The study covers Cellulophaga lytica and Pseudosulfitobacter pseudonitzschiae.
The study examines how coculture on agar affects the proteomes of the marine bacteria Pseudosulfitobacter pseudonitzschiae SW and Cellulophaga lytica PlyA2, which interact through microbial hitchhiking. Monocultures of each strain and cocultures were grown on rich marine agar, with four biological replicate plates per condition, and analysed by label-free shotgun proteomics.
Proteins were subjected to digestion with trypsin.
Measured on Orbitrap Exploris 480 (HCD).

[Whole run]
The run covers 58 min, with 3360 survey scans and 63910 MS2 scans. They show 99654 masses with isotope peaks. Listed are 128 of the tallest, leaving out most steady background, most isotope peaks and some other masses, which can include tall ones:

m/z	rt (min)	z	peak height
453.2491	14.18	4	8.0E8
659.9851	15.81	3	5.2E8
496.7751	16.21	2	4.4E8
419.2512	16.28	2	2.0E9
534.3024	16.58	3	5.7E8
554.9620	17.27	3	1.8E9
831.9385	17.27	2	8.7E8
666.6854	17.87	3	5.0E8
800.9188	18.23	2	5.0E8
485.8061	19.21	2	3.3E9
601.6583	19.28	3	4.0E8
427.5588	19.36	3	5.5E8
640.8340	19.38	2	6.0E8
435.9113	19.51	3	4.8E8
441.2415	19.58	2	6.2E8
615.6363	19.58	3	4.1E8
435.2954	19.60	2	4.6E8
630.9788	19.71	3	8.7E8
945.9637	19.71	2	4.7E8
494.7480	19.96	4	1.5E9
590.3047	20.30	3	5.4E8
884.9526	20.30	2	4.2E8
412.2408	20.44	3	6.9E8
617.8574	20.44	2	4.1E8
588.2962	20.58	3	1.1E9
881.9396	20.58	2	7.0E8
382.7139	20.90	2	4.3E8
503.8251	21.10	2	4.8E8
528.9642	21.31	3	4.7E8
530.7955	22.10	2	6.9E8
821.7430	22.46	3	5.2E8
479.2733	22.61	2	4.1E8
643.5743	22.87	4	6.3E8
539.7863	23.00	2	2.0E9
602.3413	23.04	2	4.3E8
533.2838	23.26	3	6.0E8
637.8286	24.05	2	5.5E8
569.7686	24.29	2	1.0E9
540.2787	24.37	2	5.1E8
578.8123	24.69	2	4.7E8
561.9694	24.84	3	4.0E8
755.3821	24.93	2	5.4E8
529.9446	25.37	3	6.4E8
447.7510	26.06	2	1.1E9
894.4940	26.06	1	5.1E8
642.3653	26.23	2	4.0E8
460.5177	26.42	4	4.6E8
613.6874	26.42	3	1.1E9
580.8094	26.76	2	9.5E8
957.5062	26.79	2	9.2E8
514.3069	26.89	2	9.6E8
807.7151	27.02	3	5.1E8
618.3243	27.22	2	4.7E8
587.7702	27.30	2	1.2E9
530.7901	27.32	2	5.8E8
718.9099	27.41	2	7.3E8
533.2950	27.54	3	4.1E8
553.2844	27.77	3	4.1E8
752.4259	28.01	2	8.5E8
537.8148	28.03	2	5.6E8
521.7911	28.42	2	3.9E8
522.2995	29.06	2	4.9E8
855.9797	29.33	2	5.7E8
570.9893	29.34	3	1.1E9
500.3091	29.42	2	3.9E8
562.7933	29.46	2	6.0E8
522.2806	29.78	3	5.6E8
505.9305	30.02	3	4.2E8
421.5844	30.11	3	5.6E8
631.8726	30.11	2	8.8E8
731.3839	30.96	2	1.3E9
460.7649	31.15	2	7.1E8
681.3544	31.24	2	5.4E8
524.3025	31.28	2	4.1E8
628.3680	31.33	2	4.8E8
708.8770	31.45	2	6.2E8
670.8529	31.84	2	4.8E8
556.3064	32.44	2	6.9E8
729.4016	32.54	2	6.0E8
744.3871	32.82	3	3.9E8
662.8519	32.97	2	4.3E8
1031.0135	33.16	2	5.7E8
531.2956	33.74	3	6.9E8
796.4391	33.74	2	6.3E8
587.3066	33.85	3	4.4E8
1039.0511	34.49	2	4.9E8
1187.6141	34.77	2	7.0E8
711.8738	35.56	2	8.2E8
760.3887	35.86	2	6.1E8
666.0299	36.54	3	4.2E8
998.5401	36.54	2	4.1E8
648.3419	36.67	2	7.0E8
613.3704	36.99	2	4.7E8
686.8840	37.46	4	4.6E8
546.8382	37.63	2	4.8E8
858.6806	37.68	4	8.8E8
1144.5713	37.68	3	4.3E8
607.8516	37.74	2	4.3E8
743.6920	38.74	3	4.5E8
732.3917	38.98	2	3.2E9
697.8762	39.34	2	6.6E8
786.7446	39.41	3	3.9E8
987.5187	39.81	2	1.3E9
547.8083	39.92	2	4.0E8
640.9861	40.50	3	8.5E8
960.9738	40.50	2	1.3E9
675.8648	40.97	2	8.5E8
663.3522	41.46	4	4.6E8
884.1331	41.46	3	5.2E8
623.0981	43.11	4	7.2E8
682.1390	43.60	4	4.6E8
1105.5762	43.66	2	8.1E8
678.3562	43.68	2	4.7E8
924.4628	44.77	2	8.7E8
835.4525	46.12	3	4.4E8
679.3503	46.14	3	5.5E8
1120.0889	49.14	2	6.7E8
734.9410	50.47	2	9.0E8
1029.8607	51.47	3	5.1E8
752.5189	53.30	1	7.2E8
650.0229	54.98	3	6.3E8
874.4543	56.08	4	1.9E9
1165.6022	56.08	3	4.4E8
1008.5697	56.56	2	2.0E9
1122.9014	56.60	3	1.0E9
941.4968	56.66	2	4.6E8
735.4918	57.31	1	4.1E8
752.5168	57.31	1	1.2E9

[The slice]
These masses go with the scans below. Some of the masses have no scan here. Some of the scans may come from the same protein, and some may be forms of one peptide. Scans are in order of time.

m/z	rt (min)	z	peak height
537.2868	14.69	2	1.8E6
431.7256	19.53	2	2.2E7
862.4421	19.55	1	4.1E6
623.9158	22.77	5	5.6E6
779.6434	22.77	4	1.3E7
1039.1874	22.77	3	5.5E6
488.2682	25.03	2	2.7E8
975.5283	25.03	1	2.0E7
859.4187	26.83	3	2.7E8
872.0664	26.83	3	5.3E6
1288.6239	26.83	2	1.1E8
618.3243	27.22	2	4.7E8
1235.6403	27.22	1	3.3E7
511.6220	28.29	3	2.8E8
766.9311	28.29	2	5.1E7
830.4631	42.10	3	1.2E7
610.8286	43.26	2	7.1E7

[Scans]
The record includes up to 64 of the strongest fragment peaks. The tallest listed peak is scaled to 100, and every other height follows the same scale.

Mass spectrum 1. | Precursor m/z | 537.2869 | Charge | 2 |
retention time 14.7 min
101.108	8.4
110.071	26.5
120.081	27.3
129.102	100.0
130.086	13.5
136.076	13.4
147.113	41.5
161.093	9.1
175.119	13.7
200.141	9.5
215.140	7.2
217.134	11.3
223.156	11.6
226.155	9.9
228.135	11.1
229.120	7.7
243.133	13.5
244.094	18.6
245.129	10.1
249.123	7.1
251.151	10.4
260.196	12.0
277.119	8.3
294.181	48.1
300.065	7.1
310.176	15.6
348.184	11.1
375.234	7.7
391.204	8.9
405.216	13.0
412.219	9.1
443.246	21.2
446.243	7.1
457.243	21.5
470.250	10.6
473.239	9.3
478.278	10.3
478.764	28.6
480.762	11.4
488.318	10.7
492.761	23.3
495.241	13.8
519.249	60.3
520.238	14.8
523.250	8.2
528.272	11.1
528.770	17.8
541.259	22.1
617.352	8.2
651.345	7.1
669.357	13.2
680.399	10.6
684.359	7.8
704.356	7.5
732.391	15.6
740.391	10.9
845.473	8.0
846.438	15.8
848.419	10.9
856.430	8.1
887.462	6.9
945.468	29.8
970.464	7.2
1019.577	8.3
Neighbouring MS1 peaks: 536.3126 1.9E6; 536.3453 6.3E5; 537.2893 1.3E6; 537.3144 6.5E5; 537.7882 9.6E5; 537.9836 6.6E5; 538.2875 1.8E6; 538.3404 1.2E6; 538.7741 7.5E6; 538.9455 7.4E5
Leading candidate: KPDAKEPFAA (high)
Source protein: Elongation factor G (fusA, F0REZ0)
Peaks accounted for: 101.108 a1, 120.081 imm(F), 161.093 y2, 226.155 b2, 405.216 y4, 412.219 b4, 457.243 b8++, 473.239 y9++, 492.761 b9++, 528.272 precursor-H2O++, 528.770 precursor-NH3++, 541.259 internal PDAKE, 651.345 b6-H2O, 669.357 b6, 848.419 y8, 945.468 y9

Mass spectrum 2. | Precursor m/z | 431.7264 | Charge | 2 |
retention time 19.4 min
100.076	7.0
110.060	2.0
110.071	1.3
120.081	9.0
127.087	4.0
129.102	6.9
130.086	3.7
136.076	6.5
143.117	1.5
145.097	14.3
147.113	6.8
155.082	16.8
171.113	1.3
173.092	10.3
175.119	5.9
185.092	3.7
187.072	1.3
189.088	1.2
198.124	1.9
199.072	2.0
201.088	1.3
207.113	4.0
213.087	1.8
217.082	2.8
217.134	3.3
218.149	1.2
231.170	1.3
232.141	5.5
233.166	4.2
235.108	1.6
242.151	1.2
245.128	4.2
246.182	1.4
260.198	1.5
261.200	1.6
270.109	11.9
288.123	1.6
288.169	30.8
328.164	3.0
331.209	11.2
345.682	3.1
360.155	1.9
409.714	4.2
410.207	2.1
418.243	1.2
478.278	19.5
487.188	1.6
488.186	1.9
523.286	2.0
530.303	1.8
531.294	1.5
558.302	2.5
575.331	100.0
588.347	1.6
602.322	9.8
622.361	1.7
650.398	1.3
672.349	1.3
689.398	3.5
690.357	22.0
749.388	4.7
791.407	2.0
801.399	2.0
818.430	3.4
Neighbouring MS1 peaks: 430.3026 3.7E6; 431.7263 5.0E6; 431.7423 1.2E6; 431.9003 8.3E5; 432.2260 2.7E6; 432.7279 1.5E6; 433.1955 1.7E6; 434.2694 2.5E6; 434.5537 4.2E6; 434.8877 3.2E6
Leading candidate: ATDPFVGR (high)
Source protein: Elongation factor G (fusA, F0REZ0)
Peaks accounted for: 120.081 imm(F), 145.097 a2, 155.082 b2-H2O, 173.092 b2, 175.119 y1, 185.092 internal DP-CO, 189.088 internal TD-CO, 199.072 internal TD-H2O, 213.087 internal DP, 217.082 internal TD, 217.134 internal PF-CO, 232.141 y2, 245.128 internal PF, 270.109 b3-H2O, 288.169 y5++, 331.209 y3, 345.682 y6++, 360.155 internal DPF, 478.278 y4, 558.302 y5-NH3, 575.331 y5, 672.349 y6-H2O, 690.357 y6, 791.407 y7

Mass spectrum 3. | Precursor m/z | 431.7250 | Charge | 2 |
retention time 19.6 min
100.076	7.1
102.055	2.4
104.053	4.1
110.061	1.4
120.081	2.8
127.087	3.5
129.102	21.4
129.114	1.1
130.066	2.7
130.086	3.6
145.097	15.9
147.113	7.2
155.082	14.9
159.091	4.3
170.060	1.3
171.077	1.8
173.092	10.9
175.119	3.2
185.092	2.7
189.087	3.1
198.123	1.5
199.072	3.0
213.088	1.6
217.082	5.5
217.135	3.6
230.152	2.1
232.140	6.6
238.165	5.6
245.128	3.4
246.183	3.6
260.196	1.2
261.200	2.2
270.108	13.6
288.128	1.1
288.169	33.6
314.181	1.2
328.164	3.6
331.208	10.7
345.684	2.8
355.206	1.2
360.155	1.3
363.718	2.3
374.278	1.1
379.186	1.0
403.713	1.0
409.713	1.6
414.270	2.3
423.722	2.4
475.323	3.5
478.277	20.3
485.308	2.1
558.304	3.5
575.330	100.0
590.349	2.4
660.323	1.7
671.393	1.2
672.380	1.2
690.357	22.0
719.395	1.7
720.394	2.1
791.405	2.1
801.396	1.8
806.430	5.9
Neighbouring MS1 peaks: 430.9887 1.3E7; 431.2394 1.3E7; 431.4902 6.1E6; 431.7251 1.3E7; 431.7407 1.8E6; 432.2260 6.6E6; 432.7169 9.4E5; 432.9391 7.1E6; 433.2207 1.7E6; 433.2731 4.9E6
The same precursor as scan 2 and at about the same time. The peaks in common include scan 2's y2, y3, y4, y5, y5++, y6, y6++ and y7.
Leading candidate: ATDPFVGR (high)
Source protein: Elongation factor G (fusA, F0REZ0)
Peaks accounted for: 120.081 imm(F), 129.114 imm(R), 145.097 a2, 155.082 b2-H2O, 173.092 b2, 175.119 y1, 185.092 internal DP-CO, 189.087 internal TD-CO, 199.072 internal TD-H2O, 213.088 internal DP, 217.082 internal TD, 217.135 internal PF-CO, 232.140 y2, 245.128 internal PF, 270.108 b3-H2O, 288.169 y5++, 314.181 y3-NH3, 331.208 y3, 345.684 y6++, 360.155 internal DPF, 478.277 y4, 558.304 y5-NH3, 575.330 y5, 690.357 y6, 791.405 y7

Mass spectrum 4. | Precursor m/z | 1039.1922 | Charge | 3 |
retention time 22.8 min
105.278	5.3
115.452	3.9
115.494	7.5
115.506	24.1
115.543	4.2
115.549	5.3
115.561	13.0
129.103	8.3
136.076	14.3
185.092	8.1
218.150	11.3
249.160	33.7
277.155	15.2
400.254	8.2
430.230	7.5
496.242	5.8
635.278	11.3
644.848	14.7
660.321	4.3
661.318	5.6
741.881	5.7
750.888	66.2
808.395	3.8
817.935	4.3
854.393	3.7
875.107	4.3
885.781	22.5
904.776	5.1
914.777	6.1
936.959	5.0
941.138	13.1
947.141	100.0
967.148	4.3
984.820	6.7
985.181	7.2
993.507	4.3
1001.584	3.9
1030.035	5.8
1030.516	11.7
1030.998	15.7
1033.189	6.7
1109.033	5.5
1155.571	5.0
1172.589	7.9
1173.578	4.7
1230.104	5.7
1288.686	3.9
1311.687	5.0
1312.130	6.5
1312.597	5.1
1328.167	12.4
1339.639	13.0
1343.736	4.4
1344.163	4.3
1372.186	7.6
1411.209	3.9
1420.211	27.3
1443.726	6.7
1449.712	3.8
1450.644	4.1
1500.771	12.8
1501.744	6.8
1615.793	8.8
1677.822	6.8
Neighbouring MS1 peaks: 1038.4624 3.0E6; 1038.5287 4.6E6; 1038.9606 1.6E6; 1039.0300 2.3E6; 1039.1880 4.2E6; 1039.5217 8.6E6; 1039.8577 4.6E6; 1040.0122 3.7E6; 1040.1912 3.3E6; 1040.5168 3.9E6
Leading candidate: YLPSPVDKDDIVGTDPDTGESVTRKPDAK (fairly high)
Source protein: Elongation factor G (fusA, F0REZ0)
Peaks accounted for: 129.103 y1-H2O, 136.076 imm(Y), 185.092 internal PS, 218.150 y2, 249.160 a2, 277.155 b2, 430.230 y4, 496.242 internal PSPVD, 644.848 y12++, 741.881 b14-H2O++, 750.888 b14++, 808.395 b15++, 936.959 y18++, 947.141 y27+++, 993.507 y19++, 1001.584 y9, 1033.189 precursor-H2O+++, 1172.589 y22++, 1230.104 y23++, 1288.686 y12, 1328.167 y25++, 1411.209 y27-H2O++, 1420.211 y27++, 1449.712 b27++, 1500.771 b14, 1615.793 b15

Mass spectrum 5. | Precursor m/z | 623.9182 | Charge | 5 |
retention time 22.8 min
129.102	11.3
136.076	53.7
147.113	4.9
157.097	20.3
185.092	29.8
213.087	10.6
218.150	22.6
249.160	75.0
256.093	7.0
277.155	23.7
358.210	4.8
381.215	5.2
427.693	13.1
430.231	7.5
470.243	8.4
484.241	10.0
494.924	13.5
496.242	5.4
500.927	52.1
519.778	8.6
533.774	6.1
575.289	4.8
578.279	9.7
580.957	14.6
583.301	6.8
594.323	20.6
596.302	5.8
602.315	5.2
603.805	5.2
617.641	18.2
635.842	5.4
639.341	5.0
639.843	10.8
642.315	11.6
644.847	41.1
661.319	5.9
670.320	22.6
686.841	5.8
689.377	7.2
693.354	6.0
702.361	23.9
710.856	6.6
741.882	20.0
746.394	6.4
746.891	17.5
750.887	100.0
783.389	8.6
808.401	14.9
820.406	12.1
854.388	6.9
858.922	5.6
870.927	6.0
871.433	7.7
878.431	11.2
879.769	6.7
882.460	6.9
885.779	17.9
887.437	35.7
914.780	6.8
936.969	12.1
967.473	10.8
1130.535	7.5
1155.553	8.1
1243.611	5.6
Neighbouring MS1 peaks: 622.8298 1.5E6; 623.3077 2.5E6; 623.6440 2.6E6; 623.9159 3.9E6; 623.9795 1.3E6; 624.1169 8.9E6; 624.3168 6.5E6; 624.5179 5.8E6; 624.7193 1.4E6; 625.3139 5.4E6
Same neutral mass as scan 4, in a different charge state and at about the same time. The peaks in common include scan 4's b2, b14++, b15++, y2, y4, y12++ and y18++.
Leading candidate: YLPSPVDKDDIVGTDPDTGESVTRKPDAK (high)
Source protein: Elongation factor G (fusA, F0REZ0)
Peaks accounted for: 129.102 y1-H2O, 136.076 imm(Y), 147.113 y1, 157.097 internal VG, 185.092 internal PS, 213.087 internal DP, 218.150 y2, 249.160 a2, 277.155 b2, 381.215 internal PSPV, 430.231 y4, 496.242 internal PSPVD, 500.927 y14+++, 594.323 y11++, 635.842 y12-H2O++, 639.341 b6-H2O, 644.847 y12++, 693.354 y13-H2O++, 702.361 y13++, 741.882 b14-H2O++, 750.887 b14++, 808.401 b15++, 820.406 y23+++, 858.922 y16++, 878.431 y17-H2O++, 882.460 b8-H2O, 885.779 y25+++, 887.437 y17++, 914.780 y26+++, 936.969 y18++, 1130.535 b10, 1243.611 b11

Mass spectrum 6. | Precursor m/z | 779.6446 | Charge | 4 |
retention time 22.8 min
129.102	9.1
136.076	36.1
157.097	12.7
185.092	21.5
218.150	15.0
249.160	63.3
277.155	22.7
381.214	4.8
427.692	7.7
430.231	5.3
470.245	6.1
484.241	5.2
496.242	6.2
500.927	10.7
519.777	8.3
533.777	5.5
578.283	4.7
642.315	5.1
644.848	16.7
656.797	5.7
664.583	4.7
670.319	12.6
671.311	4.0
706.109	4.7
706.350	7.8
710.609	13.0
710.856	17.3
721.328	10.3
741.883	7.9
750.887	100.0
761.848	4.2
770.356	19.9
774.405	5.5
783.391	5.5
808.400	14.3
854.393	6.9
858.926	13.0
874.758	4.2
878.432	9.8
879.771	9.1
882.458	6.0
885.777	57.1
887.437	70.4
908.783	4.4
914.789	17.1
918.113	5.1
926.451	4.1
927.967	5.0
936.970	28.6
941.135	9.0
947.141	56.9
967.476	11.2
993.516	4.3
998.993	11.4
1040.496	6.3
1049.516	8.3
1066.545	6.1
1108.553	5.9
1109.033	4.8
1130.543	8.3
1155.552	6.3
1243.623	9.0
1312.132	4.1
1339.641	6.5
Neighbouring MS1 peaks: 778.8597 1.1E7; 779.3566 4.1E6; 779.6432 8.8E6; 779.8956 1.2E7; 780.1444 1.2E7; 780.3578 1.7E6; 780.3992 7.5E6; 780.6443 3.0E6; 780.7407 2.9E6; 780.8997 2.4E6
Same neutral mass as scan 5, in a different charge state and at about the same time. Shared peaks include scan 5's y4, y12++, y14+++, y16++, y17++, y18++, y25+++ and y26+++.
Leading candidate: YLPSPVDKDDIVGTDPDTGESVTRKPDAK (fairly high)
Source protein: Elongation factor G (fusA, F0REZ0)
Peaks accounted for: 129.102 y1-H2O, 136.076 imm(Y), 157.097 internal VG, 185.092 internal PS, 218.150 y2, 249.160 a2, 277.155 b2, 381.214 internal PSPV, 430.231 y4, 496.242 internal PSPVD, 500.927 y14+++, 644.848 y12++, 710.609 y27++++, 710.856 y27++++ isotope, 741.883 b14-H2O++, 750.887 b14++, 808.400 b15++, 858.926 y16++, 878.432 y17-H2O++, 885.777 y25+++, 887.437 y17++, 914.789 y26+++, 927.967 y18-H2O++, 936.970 y18++, 947.141 y27+++, 993.516 y19++, 1130.543 b10, 1243.623 b11

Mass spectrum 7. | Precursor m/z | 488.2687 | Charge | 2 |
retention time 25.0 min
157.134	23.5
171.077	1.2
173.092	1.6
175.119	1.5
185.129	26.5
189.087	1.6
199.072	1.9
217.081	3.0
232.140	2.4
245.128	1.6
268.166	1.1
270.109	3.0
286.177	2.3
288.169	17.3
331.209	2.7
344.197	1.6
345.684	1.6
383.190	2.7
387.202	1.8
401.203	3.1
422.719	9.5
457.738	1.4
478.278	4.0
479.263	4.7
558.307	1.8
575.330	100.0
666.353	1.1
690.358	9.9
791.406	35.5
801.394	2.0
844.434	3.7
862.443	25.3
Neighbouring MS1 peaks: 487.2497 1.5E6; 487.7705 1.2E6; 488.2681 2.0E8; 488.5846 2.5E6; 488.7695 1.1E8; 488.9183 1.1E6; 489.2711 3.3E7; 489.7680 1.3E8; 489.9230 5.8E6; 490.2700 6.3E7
Against scan 2, this peptide measures about 113.08 Da heavier. Shared peaks include that scan's y2, y3, y4, y5, y5++, y6, y6++ and y7. Shifted by that mass: that scan's b2 to 286.177 (b3 here).
Leading candidate: IATDPFVGR (high)
Source protein: Elongation factor G (fusA, F0REZ0)
Peaks accounted for: 157.134 a2, 173.092 internal AT, 175.119 y1, 185.129 b2, 189.087 internal TD-CO, 199.072 internal TD-H2O, 217.081 internal TD, 232.140 y2, 245.128 internal PF, 268.166 b3-H2O, 286.177 b3, 288.169 y5++, 331.209 y3, 344.197 internal PFV, 345.684 y6++, 383.190 b4-H2O, 387.202 y7-H2O++, 401.203 b4, 422.719 y8-H2O++, 478.278 y4, 479.263 precursor-H2O++, 558.307 y5-NH3, 575.330 y5, 690.358 y6, 791.406 y7, 844.434 y8-H2O, 862.443 y8

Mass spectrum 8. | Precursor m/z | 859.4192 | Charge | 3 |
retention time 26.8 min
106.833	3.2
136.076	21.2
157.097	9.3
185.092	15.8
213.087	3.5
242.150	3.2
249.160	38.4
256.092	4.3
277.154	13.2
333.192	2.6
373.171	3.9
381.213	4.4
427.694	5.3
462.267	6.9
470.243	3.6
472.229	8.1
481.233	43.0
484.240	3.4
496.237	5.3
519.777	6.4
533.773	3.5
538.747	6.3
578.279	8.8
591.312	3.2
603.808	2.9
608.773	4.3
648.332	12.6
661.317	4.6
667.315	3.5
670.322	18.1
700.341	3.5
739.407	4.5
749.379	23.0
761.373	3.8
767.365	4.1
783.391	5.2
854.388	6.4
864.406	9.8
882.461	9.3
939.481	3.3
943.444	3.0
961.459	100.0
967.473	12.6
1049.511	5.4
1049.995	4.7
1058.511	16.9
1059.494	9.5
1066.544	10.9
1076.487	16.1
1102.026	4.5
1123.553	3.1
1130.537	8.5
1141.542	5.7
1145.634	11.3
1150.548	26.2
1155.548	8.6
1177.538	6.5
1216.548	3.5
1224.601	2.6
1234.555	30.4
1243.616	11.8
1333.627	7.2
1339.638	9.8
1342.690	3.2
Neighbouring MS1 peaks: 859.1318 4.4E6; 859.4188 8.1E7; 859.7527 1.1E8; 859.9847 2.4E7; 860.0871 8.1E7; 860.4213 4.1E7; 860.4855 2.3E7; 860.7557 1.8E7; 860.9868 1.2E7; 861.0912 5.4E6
Relative to scan 6, the neutral mass is about 539.31 Da lighter. Recurring here: scan 6's b2, b10 and b11. Moved by the same mass, divided by the ion's charge: that scan's y18++ to 667.315 (y13++ here), y27+++ to 767.365 (y22+++ here).
Leading candidate: YLPSPVDKDDIVGTDPDTGESVTR (high)
Source protein: Elongation factor G (fusA, F0REZ0)
Peaks accounted for: 136.076 imm(Y), 157.097 internal VG, 185.092 internal PS, 213.087 internal DP, 249.160 a2, 277.154 b2, 373.171 internal VGTD, 381.213 internal PSPV, 462.267 y4, 472.229 y9-H2O++, 481.233 y9++, 496.237 internal PSPVD, 538.747 y10++, 591.312 y5, 608.773 y12-H2O++, 648.332 y6, 667.315 y13++, 749.379 y7, 767.365 y22+++, 864.406 y8, 943.444 y9-H2O, 961.459 y9, 1049.995 y20-NH3++, 1058.511 y20++, 1076.487 y10, 1102.026 y21++, 1130.537 b10, 1141.542 y22-H2O++, 1150.548 y22++, 1177.538 y11, 1216.548 y12-H2O, 1234.555 y12, 1243.616 b11, 1333.627 y13, 1342.690 b12

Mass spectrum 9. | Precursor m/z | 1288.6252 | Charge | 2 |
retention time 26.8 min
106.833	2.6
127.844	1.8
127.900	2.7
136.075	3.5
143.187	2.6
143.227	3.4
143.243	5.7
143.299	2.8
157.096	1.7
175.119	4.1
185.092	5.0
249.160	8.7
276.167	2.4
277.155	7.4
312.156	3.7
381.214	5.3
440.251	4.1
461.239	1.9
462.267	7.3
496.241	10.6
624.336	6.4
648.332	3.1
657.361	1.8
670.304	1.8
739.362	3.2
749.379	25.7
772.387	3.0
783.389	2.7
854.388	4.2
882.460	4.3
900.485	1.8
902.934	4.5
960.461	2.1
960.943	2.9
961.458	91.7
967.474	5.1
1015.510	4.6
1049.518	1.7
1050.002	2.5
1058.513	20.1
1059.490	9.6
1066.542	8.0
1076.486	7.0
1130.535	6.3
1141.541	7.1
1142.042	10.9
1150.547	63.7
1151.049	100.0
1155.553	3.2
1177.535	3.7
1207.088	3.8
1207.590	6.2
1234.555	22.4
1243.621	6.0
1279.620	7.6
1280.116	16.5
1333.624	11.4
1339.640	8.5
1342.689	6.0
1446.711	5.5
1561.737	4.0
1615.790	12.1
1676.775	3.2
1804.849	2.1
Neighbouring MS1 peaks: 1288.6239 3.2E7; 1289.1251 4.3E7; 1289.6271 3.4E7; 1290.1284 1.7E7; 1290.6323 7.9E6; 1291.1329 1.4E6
The same neutral mass as scan 8, in a different charge state and at about the same time. Recurring here: that scan's y7, y9, y10, y11, y12, y13, y20++ and y22++.
Leading candidate: YLPSPVDKDDIVGTDPDTGESVTR (high)
Source protein: Elongation factor G (fusA, F0REZ0)
Peaks accounted for: 136.075 imm(Y), 157.096 internal VG, 175.119 y1, 185.092 internal PS, 249.160 a2, 276.167 y2, 277.155 b2, 312.156 internal PVD, 381.214 internal PSPV, 440.251 internal PVDK, 461.239 b4, 462.267 y4, 496.241 internal PSPVD, 624.336 internal PSPVDK, 648.332 y6, 657.361 b6, 670.304 internal PVDKDD, 749.379 y7, 772.387 b7, 900.485 b8, 902.934 y17++, 961.458 y9, 1015.510 b9, 1050.002 y20-NH3++, 1058.513 y20++, 1076.486 y10, 1130.535 b10, 1141.541 y22-H2O++, 1142.042 b22-H2O++, 1150.547 y22++, 1151.049 b22++, 1177.535 y11, 1207.088 y23++, 1207.590 y23++ isotope, 1234.555 y12, 1243.621 b11, 1279.620 precursor-H2O++, 1280.116 precursor-NH3++, 1333.624 y13, 1342.689 b12, 1446.711 y14, 1561.737 y15, 1615.790 b15, 1676.775 y16, 1804.849 y17

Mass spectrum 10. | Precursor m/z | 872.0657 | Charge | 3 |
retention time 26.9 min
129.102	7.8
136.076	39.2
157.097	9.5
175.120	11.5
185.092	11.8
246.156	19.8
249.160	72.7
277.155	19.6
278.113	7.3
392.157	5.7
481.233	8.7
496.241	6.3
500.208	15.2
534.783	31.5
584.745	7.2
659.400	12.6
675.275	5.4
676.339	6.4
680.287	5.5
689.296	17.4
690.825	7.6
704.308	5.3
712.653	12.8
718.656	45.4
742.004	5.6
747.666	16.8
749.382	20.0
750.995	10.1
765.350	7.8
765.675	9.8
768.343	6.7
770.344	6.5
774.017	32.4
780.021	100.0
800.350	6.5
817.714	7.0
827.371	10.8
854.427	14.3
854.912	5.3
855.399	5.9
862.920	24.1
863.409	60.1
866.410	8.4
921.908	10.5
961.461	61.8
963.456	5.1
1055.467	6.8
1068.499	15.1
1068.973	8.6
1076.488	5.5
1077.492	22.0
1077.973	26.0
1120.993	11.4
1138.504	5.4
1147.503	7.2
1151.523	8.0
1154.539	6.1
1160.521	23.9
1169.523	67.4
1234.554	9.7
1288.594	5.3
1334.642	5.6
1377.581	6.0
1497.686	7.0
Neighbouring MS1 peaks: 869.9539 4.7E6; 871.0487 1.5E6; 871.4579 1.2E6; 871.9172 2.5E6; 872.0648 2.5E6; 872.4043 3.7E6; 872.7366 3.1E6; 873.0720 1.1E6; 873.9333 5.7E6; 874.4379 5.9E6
Leading candidate: YLPSPVDKDDIVGTDPDTGESVTR with a calcium ion in place of two protons (+37.947 Da); the site is not settled (low)
Source protein: Elongation factor G (fusA, F0REZ0), if the peptide is right
Peaks accounted for: 136.076 imm(Y), 175.120 y1, 249.160 a2, 277.155 b2, 481.233 y9++, 496.241 internal PSPVD, 584.745 b10++, 690.825 b12++, 747.666 y21+++, 749.382 y7, 780.021 y22+++, 800.350 y15++, 817.714 y23+++, 827.371 b15++, 921.908 y17++, 961.461 y9, 1068.973 y20-NH3++, 1076.488 y10, 1077.492 y20++, 1120.993 y21++, 1160.521 y11-NH3, 1169.523 y22++, 1234.554 y12

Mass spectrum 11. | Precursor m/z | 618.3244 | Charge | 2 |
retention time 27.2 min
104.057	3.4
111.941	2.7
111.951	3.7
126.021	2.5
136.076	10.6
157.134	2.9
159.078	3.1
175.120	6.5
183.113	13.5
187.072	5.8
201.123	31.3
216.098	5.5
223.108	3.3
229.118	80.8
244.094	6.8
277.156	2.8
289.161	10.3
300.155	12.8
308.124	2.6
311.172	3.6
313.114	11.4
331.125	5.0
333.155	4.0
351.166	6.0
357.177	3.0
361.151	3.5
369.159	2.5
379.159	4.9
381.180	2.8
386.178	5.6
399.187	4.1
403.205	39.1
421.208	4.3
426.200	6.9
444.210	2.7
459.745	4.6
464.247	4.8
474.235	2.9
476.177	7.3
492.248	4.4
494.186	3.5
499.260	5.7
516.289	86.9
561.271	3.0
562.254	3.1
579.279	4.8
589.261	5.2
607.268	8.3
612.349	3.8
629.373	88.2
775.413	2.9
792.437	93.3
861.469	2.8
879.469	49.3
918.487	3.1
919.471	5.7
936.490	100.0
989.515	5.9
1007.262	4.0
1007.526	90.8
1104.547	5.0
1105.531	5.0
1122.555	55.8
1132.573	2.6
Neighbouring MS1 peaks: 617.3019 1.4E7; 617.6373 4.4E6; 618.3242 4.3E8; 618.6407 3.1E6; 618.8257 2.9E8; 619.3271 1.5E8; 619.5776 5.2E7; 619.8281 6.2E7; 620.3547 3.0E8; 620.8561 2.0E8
Leading candidate: LDAGSYILNNR (high)
Source protein: Elongation factor G (fusA, F0REZ0)
Peaks accounted for: 136.076 imm(Y), 159.078 internal DA-CO, 175.120 y1, 187.072 internal DA, 201.123 a2, 216.098 internal AGS, 229.118 b2, 244.094 internal DAG, 277.156 internal YI, 289.161 y2, 300.155 b3, 308.124 internal GSY, 331.125 internal DAGS, 357.177 b4, 379.159 internal AGSY, 386.178 y3-NH3, 403.205 y3, 421.208 internal GSYI, 426.200 b5-H2O, 444.210 b5, 459.745 y8-H2O++, 499.260 y4-NH3, 516.289 y4, 579.279 a6, 589.261 b6-H2O, 607.268 b6, 612.349 y5-NH3, 629.373 y5, 775.413 y6-NH3, 792.437 y6, 879.469 y7, 918.487 y8-H2O, 919.471 y8-NH3, 936.490 y8, 989.515 y9-H2O, 1007.526 y9, 1104.547 y10-H2O, 1105.531 y10-NH3, 1122.555 y10

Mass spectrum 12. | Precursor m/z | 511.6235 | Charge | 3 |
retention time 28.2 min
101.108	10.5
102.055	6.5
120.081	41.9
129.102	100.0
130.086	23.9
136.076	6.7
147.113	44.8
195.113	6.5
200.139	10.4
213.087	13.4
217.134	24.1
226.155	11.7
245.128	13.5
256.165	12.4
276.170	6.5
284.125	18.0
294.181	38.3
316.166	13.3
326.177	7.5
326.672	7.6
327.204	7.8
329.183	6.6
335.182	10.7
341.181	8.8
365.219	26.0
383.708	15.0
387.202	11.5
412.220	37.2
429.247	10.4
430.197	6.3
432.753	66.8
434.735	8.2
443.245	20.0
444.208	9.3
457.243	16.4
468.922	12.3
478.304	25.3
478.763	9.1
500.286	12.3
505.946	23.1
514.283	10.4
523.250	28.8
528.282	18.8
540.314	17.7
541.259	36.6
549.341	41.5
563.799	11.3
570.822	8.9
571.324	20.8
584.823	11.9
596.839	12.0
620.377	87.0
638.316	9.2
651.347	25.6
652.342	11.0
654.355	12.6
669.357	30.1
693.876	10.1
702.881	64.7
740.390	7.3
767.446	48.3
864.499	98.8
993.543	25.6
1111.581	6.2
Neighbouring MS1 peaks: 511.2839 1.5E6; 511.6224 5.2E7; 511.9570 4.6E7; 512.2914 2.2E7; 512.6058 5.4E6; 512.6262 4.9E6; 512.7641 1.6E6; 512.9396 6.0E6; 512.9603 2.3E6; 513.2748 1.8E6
Relative to scan 1, the neutral mass is about 459.29 Da heavier. Shared peaks include scan 1's b2, b4, b6 and b8++. Shifted by that mass, divided by the ion's charge: that scan's y2 to 620.377 (y6 here), y4 to 864.499 (y8 here), y9++ to 702.881 (y13++ here).
Leading candidate: KPDAKEPFAALAFK (high)
Source protein: Elongation factor G (fusA, F0REZ0)
Peaks accounted for: 101.108 a1, 102.055 imm(E), 120.081 imm(F), 129.102 y1-H2O, 130.086 y1-NH3, 147.113 y1, 200.139 internal AK, 213.087 internal PD, 217.134 internal PF-CO, 226.155 b2, 245.128 internal PF, 256.165 internal AAL, 276.170 y2-H2O, 284.125 internal PDA, 294.181 y2, 316.166 internal PFA, 326.177 b6-H2O++, 326.672 b6-NH3++, 327.204 internal AALA, 329.183 internal AKE, 335.182 b6++, 341.181 b3, 365.219 y3, 383.708 b7++, 387.202 internal PFAA, 412.220 b4, 432.753 y8++, 444.208 internal DAKE, 457.243 b8++, 468.922 y13+++, 478.304 y4, 500.286 internal PFAAL, 505.946 precursor-NH3+++, 528.282 b10++, 540.314 b5, 541.259 internal PDAKE, 549.341 y5, 571.324 internal PFAALA, 584.823 b11++, 596.839 y11++, 620.377 y6, 638.316 internal PDAKEP, 651.347 b6-H2O, 654.355 y12++, 669.357 b6, 693.876 b13++, 702.881 y13++, 767.446 y7, 864.499 y8, 993.543 y9

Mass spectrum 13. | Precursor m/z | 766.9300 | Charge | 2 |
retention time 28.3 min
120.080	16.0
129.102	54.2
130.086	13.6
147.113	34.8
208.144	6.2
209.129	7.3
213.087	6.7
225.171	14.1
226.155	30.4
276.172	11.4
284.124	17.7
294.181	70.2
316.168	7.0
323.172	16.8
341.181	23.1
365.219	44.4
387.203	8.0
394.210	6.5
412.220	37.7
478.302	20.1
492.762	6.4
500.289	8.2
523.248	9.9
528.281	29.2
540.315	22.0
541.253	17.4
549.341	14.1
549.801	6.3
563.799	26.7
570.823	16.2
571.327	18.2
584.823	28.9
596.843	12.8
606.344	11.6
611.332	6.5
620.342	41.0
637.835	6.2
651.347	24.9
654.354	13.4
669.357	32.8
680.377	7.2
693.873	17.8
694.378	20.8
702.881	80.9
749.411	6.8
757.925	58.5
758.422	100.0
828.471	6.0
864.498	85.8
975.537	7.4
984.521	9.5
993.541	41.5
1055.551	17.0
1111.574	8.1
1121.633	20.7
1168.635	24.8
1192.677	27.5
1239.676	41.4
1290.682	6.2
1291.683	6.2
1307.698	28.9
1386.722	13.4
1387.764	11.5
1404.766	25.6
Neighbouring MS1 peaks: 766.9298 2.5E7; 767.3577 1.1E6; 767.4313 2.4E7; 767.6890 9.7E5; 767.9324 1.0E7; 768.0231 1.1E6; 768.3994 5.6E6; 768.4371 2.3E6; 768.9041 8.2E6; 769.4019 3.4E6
The same neutral mass as scan 12, in a different charge state and at about the same time. Shared peaks include that scan's y3, y4, y5, y8, y9, y11++, y12++ and y13++.
Leading candidate: KPDAKEPFAALAFK (high)
Source protein: Elongation factor G (fusA, F0REZ0)
Peaks accounted for: 120.080 imm(F), 129.102 y1-H2O, 130.086 y1-NH3, 147.113 y1, 208.144 b2-H2O, 209.129 b2-NH3, 213.087 internal PD, 226.155 b2, 276.172 y2-H2O, 284.124 internal PDA, 294.181 y2, 316.168 internal PFA, 323.172 b3-H2O, 341.181 b3, 365.219 y3, 387.203 internal PFAA, 394.210 b4-H2O, 412.220 b4, 478.302 y4, 492.762 b9++, 500.289 internal PFAAL, 528.281 b10++, 540.315 b5, 549.341 y5, 571.327 internal PFAALA, 584.823 b11++, 596.843 y11++, 611.332 b12-H2O++, 620.342 b12++, 651.347 b6-H2O, 654.354 y12++, 669.357 b6, 693.873 b13++, 694.378 b13++ isotope, 702.881 y13++, 757.925 precursor-H2O++, 758.422 precursor-NH3++, 864.498 y8, 975.537 y9-H2O, 984.521 b9, 993.541 y9, 1055.551 b10, 1121.633 y10, 1168.635 b11, 1192.677 y11, 1239.676 b12, 1290.682 y12-NH3, 1291.683 y12-NH3 isotope, 1307.698 y12, 1404.766 y13

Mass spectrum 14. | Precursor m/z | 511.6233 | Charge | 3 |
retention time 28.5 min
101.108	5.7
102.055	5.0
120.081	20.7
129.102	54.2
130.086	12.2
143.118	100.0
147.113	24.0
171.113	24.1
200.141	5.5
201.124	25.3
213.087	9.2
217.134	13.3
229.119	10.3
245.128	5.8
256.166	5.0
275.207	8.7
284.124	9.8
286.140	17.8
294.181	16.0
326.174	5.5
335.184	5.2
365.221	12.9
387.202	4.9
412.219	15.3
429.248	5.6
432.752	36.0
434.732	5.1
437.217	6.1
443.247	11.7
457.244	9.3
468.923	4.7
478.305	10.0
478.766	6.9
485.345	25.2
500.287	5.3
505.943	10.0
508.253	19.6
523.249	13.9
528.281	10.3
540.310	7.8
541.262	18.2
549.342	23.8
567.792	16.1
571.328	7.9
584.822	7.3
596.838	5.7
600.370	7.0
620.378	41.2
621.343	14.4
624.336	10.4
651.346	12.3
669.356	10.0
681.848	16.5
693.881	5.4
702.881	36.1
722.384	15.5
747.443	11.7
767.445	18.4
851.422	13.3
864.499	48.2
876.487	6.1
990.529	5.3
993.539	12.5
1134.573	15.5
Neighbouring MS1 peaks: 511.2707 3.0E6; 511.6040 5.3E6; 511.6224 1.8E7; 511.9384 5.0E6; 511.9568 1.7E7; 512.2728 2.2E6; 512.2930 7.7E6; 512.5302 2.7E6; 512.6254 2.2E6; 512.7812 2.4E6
Same precursor as scan 12 and at about the same time. Shared peaks include scan 12's y6, y7, y8, y8++, y9, y11++, y13++ and y13+++.
Leading candidate: KPDAKEPFAALAFK (high)
Source protein: Elongation factor G (fusA, F0REZ0)
Peaks accounted for: 101.108 a1, 102.055 imm(E), 120.081 imm(F), 129.102 y1-H2O, 130.086 y1-NH3, 147.113 y1, 200.141 internal AK, 213.087 internal PD, 217.134 internal PF-CO, 245.128 internal PF, 256.166 internal AAL, 284.124 internal PDA, 294.181 y2, 326.174 b6-H2O++, 335.184 b6++, 365.221 y3, 387.202 internal PFAA, 412.219 b4, 432.752 y8++, 457.244 b8++, 468.923 y13+++, 478.305 y4, 500.287 internal PFAAL, 505.943 precursor-NH3+++, 528.281 b10++, 540.310 b5, 541.262 internal PDAKE, 549.342 y5, 571.328 internal PFAALA, 584.822 b11++, 596.838 y11++, 620.378 y6, 651.346 b6-H2O, 669.356 b6, 693.881 b13++, 702.881 y13++, 767.445 y7, 864.499 y8, 993.539 y9
Looks chimeric with: GIDLGSNEFDPIKK/3 at m/z 511.60, with 171.113 b2, 275.207 y2, 286.140 b3, 485.345 y4, 600.370 y5, 747.443 y6, 876.487 y7, 990.529 y8, 1134.573 y10

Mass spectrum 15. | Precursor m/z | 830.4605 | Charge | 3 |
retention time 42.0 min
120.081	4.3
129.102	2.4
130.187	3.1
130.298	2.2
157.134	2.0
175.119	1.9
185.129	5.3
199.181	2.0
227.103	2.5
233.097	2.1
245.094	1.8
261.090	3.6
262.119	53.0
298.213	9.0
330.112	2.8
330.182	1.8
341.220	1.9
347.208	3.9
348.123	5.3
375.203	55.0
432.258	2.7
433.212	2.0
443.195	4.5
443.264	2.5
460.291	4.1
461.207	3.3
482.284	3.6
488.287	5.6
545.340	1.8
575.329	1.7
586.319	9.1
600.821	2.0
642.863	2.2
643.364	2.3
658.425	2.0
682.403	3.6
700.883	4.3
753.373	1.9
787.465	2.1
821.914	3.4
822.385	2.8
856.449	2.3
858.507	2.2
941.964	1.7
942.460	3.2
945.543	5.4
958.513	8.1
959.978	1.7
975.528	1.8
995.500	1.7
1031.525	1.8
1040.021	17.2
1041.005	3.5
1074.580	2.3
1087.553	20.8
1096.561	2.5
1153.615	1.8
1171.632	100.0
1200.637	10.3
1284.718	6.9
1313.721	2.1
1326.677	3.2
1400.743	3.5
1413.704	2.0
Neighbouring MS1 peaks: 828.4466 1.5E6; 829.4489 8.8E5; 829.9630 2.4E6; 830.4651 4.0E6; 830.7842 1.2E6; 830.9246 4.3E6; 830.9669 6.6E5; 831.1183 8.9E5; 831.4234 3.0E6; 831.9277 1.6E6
Leading candidate: KPDAKEPFAALAFKIATDPFVGR (low)
Source protein: Elongation factor G (fusA, F0REZ0), if the peptide is right
Peaks accounted for: 120.081 imm(F), 175.119 y1, 375.203 b7-NH3++, 575.329 y5, 958.513 y9-NH3, 975.528 y9
Looks chimeric with: FNIIPESAELIGTVR/2 at m/z 829.96, with 262.119 b2, 432.258 y4, 488.287 b4, 545.340 y5, 658.425 y6, 787.465 y7, 858.507 y8, 1074.580 y10, 1171.632 y11, 1284.718 y12

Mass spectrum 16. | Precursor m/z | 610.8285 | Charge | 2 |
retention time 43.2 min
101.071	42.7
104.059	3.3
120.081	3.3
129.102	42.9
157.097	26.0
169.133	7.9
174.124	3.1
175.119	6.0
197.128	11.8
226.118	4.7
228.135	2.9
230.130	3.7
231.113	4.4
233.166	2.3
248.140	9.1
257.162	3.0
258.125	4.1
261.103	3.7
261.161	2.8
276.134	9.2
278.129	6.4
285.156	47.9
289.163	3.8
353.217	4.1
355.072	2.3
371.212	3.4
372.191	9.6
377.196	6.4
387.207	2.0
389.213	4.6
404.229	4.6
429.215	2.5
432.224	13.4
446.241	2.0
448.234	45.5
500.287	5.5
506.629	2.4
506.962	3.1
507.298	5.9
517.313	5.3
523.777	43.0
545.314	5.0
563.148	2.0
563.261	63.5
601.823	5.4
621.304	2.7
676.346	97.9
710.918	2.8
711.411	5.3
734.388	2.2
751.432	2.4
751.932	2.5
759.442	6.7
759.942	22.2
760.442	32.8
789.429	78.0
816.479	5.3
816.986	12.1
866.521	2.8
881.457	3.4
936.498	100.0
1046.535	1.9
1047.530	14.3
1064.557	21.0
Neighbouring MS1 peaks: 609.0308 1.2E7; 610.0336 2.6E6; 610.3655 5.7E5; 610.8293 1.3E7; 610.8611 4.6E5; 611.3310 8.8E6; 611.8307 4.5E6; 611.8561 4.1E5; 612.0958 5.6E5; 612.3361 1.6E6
Leading candidate: GVQFLLDAVCR (fairly high)
Source protein: Elongation factor G (fusA, F0REZ0)
Peaks accounted for: 101.071 imm(Q), 120.081 imm(F), 129.102 a2, 157.097 b2, 175.119 y1, 228.135 internal VQ, 233.166 internal FL-CO, 248.140 internal QF-CO, 257.162 a3, 261.103 y2-NH3, 261.161 internal FL, 276.134 internal QF, 278.129 y2, 285.156 b3, 377.196 y3, 404.229 a4, 432.224 b4, 448.234 y4, 517.313 a5, 523.777 y9-H2O++, 545.314 b5, 563.261 y5, 601.823 precursor-H2O++, 676.346 y6, 789.429 y7, 936.498 y8, 1046.535 b10, 1047.530 y9-NH3, 1064.557 y9

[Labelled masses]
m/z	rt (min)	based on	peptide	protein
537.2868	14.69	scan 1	KPDAKEPFAA	fusA
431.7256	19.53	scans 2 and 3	ATDPFVGR	fusA
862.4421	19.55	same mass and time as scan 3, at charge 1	ATDPFVGR	fusA
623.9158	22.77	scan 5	YLPSPVDKDDIVGTDPDTGESVTRKPDAK	fusA
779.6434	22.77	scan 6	YLPSPVDKDDIVGTDPDTGESVTRKPDAK	fusA
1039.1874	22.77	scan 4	YLPSPVDKDDIVGTDPDTGESVTRKPDAK	fusA
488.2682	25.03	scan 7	IATDPFVGR	fusA
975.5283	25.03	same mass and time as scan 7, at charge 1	IATDPFVGR	fusA
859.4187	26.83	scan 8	YLPSPVDKDDIVGTDPDTGESVTR	fusA
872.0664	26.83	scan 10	YLPSPVDKDDIVGTDPDTGESVTR, carrying a calcium ion in place of two protons (+37.947 Da) at an undetermined site (only a guess)	fusA, if the peptide is right
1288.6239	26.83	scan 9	YLPSPVDKDDIVGTDPDTGESVTR	fusA
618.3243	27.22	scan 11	LDAGSYILNNR	fusA
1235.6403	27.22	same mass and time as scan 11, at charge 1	LDAGSYILNNR	fusA
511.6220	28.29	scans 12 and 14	KPDAKEPFAALAFK	fusA
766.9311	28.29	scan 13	KPDAKEPFAALAFK	fusA
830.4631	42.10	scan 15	KPDAKEPFAALAFKIATDPFVGR (only a guess)	fusA, if the peptide is right
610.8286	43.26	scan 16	GVQFLLDAVCR	fusA

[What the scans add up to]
- Scans 1, 2, 3, 4, 5, 6, 7, 8, 9, 11, 12, 13, 14 and 16: 8 peptides of Elongation factor G (fusA, F0REZ0). These scans cover residues 279-336 and 347-357 of its 710 residues. Scans 10 and 15 may belong here too.